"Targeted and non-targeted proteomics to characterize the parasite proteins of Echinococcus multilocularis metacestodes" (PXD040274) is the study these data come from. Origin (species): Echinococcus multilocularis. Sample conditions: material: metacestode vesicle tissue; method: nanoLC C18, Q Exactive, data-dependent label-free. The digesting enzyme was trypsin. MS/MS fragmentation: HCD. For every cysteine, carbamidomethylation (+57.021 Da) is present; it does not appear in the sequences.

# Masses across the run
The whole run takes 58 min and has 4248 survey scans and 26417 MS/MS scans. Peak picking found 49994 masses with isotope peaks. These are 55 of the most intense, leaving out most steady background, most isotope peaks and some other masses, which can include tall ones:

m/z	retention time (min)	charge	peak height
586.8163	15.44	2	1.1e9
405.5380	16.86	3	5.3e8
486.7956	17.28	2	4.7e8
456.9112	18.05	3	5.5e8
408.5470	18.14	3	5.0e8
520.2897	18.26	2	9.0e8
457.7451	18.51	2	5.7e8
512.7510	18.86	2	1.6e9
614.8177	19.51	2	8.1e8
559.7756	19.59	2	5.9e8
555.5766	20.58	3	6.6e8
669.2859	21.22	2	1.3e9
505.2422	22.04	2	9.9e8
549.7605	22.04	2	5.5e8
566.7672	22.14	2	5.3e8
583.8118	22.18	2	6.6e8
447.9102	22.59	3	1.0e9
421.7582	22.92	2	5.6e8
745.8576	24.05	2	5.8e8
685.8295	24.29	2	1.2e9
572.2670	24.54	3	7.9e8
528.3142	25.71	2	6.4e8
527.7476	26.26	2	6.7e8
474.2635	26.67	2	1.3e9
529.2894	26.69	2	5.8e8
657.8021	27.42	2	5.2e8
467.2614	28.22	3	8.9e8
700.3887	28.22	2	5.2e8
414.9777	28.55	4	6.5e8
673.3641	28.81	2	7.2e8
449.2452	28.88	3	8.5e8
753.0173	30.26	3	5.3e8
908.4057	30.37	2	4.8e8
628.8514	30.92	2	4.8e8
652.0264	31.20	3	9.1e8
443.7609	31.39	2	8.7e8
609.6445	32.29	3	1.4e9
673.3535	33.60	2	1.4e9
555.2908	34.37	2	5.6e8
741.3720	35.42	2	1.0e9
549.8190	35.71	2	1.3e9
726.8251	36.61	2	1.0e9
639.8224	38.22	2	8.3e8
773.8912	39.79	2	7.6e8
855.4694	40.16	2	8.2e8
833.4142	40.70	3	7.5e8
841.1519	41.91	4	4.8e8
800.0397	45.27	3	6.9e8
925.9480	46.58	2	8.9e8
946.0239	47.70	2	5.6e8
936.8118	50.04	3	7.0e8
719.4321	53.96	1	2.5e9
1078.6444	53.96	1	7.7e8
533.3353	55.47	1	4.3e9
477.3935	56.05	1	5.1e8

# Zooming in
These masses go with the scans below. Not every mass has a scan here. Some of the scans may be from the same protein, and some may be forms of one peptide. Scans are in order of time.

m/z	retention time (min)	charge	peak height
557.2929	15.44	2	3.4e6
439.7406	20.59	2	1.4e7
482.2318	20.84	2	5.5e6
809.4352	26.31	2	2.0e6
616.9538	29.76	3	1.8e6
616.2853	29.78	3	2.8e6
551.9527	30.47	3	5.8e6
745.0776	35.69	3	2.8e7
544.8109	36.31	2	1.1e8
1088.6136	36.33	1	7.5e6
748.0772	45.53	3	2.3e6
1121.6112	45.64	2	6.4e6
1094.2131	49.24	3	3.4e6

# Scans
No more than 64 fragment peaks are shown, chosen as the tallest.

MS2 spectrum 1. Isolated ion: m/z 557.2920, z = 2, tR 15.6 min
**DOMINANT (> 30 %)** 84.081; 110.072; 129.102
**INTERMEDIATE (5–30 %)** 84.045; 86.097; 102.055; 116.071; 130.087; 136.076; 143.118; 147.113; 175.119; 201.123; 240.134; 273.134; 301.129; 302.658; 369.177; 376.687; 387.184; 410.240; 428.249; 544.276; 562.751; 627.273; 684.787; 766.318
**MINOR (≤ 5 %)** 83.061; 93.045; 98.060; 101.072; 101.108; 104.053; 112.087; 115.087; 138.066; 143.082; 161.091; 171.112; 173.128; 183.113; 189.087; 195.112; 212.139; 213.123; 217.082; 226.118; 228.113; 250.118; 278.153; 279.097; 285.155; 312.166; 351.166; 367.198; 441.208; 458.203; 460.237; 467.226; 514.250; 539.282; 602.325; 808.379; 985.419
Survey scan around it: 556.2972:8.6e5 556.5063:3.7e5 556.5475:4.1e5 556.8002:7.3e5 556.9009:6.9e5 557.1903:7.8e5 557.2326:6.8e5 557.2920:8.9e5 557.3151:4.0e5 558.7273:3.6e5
Candidate peptides: not identified

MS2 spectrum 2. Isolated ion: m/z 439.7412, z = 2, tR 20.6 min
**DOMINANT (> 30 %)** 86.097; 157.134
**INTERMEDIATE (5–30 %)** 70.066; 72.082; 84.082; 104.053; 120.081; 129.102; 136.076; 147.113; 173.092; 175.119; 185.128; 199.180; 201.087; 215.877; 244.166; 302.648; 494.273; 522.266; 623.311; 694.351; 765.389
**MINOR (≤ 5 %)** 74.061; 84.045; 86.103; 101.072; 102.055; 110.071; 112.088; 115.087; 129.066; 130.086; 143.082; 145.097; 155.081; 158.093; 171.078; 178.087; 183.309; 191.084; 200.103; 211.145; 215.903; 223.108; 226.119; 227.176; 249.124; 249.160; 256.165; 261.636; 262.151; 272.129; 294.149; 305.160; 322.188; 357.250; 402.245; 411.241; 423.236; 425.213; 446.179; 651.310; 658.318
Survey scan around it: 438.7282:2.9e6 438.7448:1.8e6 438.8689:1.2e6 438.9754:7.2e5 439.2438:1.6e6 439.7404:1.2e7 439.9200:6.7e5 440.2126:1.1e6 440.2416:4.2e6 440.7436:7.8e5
Candidate peptides: {"LADFGLSR": "tentative", "LIEPYSR isolated at M+1": "doubtful"}
More than one sequence is compatible with the scan.
From: Cyclin dependent kinase (A0A068Y7A0), if the peptide is right
Assignments for the leading candidate: {"175.119": "y1+", "262.151": "y2+", "694.351": "y6+", "765.389": "y7+", "185.128": "b2+", "158.093": "y1-NH3+", "157.134": "a2+", "86.097": "immonium L/I", "112.088": "immonium R-NH3", "120.081": "immonium F"}

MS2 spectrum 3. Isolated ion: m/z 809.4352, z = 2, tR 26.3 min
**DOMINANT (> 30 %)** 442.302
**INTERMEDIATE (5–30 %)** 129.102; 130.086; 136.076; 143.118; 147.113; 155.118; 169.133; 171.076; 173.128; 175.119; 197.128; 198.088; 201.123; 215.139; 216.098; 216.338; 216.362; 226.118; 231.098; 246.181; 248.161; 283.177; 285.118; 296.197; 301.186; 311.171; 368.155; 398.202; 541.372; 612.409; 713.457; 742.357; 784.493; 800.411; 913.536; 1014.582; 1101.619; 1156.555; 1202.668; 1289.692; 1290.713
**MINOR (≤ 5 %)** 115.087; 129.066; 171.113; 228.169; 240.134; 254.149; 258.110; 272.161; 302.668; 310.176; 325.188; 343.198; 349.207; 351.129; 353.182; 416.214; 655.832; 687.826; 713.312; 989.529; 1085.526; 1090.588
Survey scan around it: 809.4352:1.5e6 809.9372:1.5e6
Candidate peptides: {"AGSISTSTEATAVPVVK": "confident"}
From: Guanine nucleotide exchange factor (EmuJ_000076400, A0A087VXV0)
Assignments: {"147.113": "y1+", "246.181": "y2+", "442.302": "y4+", "541.372": "y5+", "612.409": "y6+", "713.457": "y7+", "784.493": "y8+", "913.536": "y9+", "1014.582": "y10+", "1101.619": "y11+", "1202.668": "y12+", "1289.692": "y13+", "129.066": "b2+", "216.098": "b3+", "416.214": "b5+", "129.102": "y1-H2O+", "130.086": "y1-NH3+", "228.169": "y2-H2O+", "198.088": "b3-H2O+", "311.171": "b4-H2O+", "398.202": "b5-H2O+", "143.118": "internal AV-CO", "169.133": "internal VP-CO", "171.113": "internal AV", "173.128": "internal SI-CO", "197.128": "internal VP", "201.123": "internal SI", "231.098": "internal TE", "254.149": "internal TAV-H2O", "272.161": "internal TAV", "296.197": "internal VPV", "343.198": "internal ATAV"}

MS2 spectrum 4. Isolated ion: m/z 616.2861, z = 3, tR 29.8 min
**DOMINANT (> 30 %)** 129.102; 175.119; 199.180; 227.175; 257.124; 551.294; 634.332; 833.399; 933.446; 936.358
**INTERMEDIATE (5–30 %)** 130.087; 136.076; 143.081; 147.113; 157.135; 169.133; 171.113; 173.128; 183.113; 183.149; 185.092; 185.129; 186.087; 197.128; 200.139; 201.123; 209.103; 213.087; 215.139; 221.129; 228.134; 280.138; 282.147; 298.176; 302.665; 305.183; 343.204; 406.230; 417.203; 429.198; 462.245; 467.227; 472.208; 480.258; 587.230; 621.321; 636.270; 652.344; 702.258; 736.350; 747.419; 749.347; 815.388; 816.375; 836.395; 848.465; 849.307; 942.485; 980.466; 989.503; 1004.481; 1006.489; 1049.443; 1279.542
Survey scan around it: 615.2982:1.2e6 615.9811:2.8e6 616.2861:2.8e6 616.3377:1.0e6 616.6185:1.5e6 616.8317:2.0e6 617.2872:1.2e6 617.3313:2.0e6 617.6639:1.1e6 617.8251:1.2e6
Candidate peptides: {"AANLPTTELSFDDCHR": "fairly confident"}
From: Acetyltransferase (A0A068Y2A1)
Assignments: {"175.119": "y1+", "472.208": "y3+", "587.230": "y4+", "702.258": "y5+", "936.358": "y7+", "1049.443": "y8+", "1279.542": "y10+", "143.081": "b2+", "257.124": "b3+"}
Looks chimeric with: AHASLATLTFPDNTTGTK [z=3] - y1+ 147.113, b2+ 209.103, b3+ 280.138, y3+ 305.183, y4+ 406.230, b5+ 480.258, b6+ 551.294, y6+ 621.321, b7+ 652.344, y7+ 736.350, y8+ 833.399, y9+ 980.466

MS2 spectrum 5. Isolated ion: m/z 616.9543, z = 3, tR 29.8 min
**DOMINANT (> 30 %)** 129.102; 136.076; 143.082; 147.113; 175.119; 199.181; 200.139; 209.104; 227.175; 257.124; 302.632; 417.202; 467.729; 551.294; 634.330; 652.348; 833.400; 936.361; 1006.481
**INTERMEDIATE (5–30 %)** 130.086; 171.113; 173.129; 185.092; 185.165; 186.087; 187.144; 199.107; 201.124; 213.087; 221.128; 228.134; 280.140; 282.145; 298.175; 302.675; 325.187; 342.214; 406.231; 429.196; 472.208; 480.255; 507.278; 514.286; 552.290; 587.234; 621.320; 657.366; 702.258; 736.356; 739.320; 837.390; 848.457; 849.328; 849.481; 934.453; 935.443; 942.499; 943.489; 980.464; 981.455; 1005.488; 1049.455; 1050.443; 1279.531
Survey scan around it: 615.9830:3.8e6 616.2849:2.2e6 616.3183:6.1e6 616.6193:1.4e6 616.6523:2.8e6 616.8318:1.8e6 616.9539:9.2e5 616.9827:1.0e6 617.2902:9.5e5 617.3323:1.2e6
Candidate peptides: {"AANLPTTELSFDDCHR isolated at M+2": "confident"}
From: Acetyltransferase (A0A068Y2A1)
Assignments: {"175.119": "y1+", "472.208": "y3+", "587.234": "y4+", "702.258": "y5+", "849.328": "y6+", "936.361": "y7+", "1049.455": "y8+", "1279.531": "y10+", "739.320": "y12++", "143.082": "b2+", "257.124": "b3+", "325.187": "internal NLP", "429.196": "internal PTTE"}

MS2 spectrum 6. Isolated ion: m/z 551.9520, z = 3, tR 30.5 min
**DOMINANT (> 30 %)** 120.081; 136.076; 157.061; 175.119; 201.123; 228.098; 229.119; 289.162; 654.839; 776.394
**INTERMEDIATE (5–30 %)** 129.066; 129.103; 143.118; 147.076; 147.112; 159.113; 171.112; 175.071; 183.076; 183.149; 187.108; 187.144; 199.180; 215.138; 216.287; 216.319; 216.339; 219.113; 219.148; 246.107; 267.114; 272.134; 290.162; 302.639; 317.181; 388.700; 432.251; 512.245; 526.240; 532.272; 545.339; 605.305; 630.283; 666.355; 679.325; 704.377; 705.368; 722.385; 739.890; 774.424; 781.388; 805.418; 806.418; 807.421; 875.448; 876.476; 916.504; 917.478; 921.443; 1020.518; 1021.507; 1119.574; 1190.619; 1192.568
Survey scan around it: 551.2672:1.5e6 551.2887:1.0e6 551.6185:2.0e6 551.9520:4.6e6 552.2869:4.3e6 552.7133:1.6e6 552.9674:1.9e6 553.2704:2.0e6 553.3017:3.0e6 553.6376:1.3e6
Candidate peptides: {"SSAVVFYLRPEDNR isolated at M+1": "fairly confident"}
Assignments: {"175.119": "y1+", "289.162": "y2+", "630.283": "y5+", "605.305": "y9++", "654.839": "y10++", "704.377": "y11++", "739.890": "y12++", "175.071": "b2+", "246.107": "b3+", "272.134": "y2-NH3+", "1192.568": "y9-NH3+", "157.061": "b2-H2O+", "228.098": "b3-H2O+", "147.076": "a2+", "143.118": "internal AV-CO", "171.112": "internal AV", "120.081": "immonium F", "136.076": "immonium Y"}

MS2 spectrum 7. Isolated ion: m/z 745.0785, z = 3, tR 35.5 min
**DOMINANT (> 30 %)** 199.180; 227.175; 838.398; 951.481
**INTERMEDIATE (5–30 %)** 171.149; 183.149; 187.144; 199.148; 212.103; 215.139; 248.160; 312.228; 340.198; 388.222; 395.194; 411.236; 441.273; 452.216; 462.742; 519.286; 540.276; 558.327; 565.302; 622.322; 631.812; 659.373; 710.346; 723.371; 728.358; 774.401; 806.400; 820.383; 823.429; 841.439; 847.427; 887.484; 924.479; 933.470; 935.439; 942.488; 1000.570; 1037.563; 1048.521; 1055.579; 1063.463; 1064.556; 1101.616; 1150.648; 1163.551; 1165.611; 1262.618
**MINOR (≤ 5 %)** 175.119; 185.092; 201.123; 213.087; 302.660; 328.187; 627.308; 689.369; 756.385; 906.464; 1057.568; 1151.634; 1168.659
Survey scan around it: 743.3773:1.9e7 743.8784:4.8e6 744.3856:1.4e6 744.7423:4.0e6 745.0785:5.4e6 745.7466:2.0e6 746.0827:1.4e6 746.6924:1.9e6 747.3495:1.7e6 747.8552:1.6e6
Candidate peptides: unknown

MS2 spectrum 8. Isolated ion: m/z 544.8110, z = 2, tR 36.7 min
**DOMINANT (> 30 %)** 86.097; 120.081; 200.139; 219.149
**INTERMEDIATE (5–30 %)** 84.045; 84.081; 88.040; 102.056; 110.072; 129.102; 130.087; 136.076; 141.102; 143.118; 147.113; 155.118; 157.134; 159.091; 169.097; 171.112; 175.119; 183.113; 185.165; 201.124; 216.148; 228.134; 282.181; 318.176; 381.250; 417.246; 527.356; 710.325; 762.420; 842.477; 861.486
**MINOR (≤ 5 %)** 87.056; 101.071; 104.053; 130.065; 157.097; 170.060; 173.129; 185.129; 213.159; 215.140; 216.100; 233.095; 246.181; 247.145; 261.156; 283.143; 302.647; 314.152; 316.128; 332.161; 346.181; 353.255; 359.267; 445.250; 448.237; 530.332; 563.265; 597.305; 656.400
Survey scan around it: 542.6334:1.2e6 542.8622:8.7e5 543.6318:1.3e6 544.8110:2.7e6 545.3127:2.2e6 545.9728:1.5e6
Candidate peptides: {"NIVTMLVGNK": "confident"}
From: Ras-related protein Rab-25 (EmuJ_000349500, A0A068XW28)
Assignments: {"147.113": "y1+", "261.156": "y2+", "318.176": "y3+", "417.246": "y4+", "530.332": "y5+", "762.420": "y7+", "861.486": "y8+", "228.134": "b2+", "129.102": "y1-H2O+", "130.087": "y1-NH3+", "87.056": "a1+", "200.139": "a2+", "314.152": "internal VTM-H2O", "332.161": "internal VTM", "346.181": "internal TML", "445.250": "internal IVTM", "84.081": "immonium K-NH3", "86.097": "immonium L/I", "104.053": "immonium M"}

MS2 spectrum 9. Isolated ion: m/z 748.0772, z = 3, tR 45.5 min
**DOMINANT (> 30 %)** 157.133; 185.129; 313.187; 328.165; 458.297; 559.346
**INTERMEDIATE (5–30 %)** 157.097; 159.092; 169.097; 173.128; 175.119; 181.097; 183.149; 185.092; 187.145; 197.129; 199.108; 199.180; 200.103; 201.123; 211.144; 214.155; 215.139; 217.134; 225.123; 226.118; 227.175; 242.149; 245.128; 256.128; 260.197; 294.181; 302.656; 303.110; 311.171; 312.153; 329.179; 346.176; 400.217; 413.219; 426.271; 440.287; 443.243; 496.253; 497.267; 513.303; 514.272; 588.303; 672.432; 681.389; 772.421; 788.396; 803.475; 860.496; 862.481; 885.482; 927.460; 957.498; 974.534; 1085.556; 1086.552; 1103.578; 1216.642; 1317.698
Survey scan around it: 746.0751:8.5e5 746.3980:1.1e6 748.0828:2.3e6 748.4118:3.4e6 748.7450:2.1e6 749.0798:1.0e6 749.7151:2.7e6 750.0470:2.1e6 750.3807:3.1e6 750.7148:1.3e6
Candidate peptides: {"AIQLSPAPFTIENGMLTPTLK": "confident"}
From: long-chain-fatty-acid--CoA ligase (EmuJ_000078800, A0A087VXW2)
Assignments: {"260.197": "y2+", "458.297": "y4+", "559.346": "y5+", "672.432": "y6+", "803.475": "y7+", "860.496": "y8+", "974.534": "y9+", "1103.578": "y10+", "1317.698": "y12+", "185.129": "b2+", "313.187": "b3+", "426.271": "b4+", "513.303": "b5+", "681.389": "b7+", "440.287": "y4-H2O+", "957.498": "y9-NH3+", "1085.556": "y10-H2O+", "1086.552": "y10-NH3+", "772.421": "y14-H2O++", "157.133": "a2+", "157.097": "internal SP-CO", "169.097": "internal PA", "173.128": "internal LS-CO", "181.097": "internal TP-H2O", "185.092": "internal SP", "187.145": "internal TI-CO", "197.129": "internal TI-H2O", "199.108": "internal TP", "201.123": "internal LS", "214.155": "internal IQ-CO", "215.139": "internal TI", "217.134": "internal PF-CO", "242.149": "internal IQ", "245.128": "internal PF", "256.128": "internal SPA", "303.110": "internal NGM", "311.171": "internal QLS-H2O", "328.165": "internal PFT-H2O", "329.179": "internal QLS", "346.176": "internal PFT", "413.219": "internal PAPF", "588.303": "internal PFTIE"}

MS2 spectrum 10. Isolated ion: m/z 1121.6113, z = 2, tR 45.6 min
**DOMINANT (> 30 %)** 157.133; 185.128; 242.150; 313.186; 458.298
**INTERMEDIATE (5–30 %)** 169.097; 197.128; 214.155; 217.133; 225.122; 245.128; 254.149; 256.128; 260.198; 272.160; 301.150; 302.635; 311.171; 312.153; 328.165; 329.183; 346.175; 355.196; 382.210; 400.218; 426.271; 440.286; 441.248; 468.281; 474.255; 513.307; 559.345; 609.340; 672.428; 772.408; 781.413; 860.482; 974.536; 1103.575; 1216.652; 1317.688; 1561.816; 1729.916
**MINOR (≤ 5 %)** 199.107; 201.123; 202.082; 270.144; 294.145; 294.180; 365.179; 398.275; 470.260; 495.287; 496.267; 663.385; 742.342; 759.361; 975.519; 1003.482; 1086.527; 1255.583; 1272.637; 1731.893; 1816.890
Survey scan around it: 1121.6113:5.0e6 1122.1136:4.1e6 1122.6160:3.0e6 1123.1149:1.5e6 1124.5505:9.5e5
The same neutral mass as scan 9, at another charge and at about the same time. Shared peaks include that scan's y2+, y4+, y5+, y6+, y8+, y9+, y10+ and y12+.
Candidate peptides: {"AIQLSPAPFTIENGMLTPTLK": "confident"}
From: long-chain-fatty-acid--CoA ligase (EmuJ_000078800, A0A087VXW2)
Assignments: {"260.198": "y2+", "458.298": "y4+", "559.345": "y5+", "672.428": "y6+", "860.482": "y8+", "974.536": "y9+", "1103.575": "y10+", "1216.652": "y11+", "1317.688": "y12+", "1561.816": "y14+", "781.413": "y14++", "1729.916": "y16+", "185.128": "b2+", "313.186": "b3+", "426.271": "b4+", "513.307": "b5+", "440.286": "y4-H2O+", "772.408": "y14-H2O++", "495.287": "b5-H2O+", "663.385": "b7-H2O+", "157.133": "a2+", "398.275": "a4+", "169.097": "internal PA", "199.107": "internal TP", "201.123": "internal LS", "214.155": "internal IQ-CO", "217.133": "internal PF-CO", "242.150": "internal IQ", "245.128": "internal PF", "256.128": "internal SPA", "311.171": "internal QLS-H2O", "328.165": "internal PFT-H2O", "329.183": "internal QLS", "346.175": "internal PFT"}

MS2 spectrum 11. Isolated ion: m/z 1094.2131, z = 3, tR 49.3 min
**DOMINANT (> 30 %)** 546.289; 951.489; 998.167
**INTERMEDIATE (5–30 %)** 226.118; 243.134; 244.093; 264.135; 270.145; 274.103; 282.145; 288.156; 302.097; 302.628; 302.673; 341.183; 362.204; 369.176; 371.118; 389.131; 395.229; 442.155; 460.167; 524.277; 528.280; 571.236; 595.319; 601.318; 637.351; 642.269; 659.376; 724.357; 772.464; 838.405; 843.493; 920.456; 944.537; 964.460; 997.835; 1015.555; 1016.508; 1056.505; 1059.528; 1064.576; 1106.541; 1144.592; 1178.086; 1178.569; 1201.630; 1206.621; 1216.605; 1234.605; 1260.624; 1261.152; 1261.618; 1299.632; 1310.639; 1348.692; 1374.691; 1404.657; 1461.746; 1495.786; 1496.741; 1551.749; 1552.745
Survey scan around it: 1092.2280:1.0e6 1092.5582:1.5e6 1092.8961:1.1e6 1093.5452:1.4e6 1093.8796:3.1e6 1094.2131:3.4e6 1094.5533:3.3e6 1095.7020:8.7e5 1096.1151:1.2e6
Candidate peptides: {"SISADDAVCLLTASYHLSTEEATALLPSGGTK isolated at M+2": "fairly confident"}
From: Acetyltransferase (A0A068Y2A1)
Assignments: {"362.204": "y4+", "546.289": "y6+", "659.376": "y7+", "772.464": "y8+", "843.493": "y9+", "944.537": "y10+", "1374.691": "y14+", "1461.746": "y15+", "1260.624": "y24++", "288.156": "b3+", "1404.657": "b14+", "1310.639": "b25++", "528.280": "y6-H2O+", "270.145": "b3-H2O+", "341.183": "b4-H2O+", "571.236": "b6-H2O+", "642.269": "b7-H2O+", "1299.632": "b13-H2O+", "274.103": "internal SAD", "302.097": "internal ADD", "389.131": "internal SADD"}

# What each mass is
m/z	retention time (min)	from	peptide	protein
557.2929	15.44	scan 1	unassigned	-
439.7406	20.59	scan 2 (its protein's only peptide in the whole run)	LADFGLSR (only a guess)	Cyclin dependent kinase (A0A068Y7A0), if the peptide is right (rests on one peptide)
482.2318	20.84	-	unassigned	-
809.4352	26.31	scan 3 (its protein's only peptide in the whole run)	AGSISTSTEATAVPVVK	Guanine nucleotide exchange factor (A0A087VXV0) (rests on one peptide)
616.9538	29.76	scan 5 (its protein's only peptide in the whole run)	AANLPTTELSFDDCHR isolated at M+2	Acetyltransferase (A0A068Y2A1) (rests on one peptide)
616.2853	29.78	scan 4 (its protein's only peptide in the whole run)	AANLPTTELSFDDCHR	Acetyltransferase (A0A068Y2A1) (rests on one peptide)
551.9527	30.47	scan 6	SSAVVFYLRPEDNR isolated at M+1	-
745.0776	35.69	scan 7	unassigned	-
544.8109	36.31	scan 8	NIVTMLVGNK	Ras-related protein Rab-25 (A0A068XW28)
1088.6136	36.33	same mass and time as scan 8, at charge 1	NIVTMLVGNK	Ras-related protein Rab-25 (A0A068XW28)
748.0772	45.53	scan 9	AIQLSPAPFTIENGMLTPTLK	long-chain-fatty-acid--CoA ligase (A0A087VXW2)
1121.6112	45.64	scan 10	AIQLSPAPFTIENGMLTPTLK	long-chain-fatty-acid--CoA ligase (A0A087VXW2)
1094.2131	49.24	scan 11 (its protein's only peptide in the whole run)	SISADDAVCLLTASYHLSTEEATALLPSGGTK isolated at M+2	Acetyltransferase (A0A068Y2A1) (rests on one peptide)

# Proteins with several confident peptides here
- Scans 4, 5 and 11: 2 peptides of Acetyltransferase (A0A068Y2A1). These scans cover residues 334-349 and 520-551 of its 662 residues.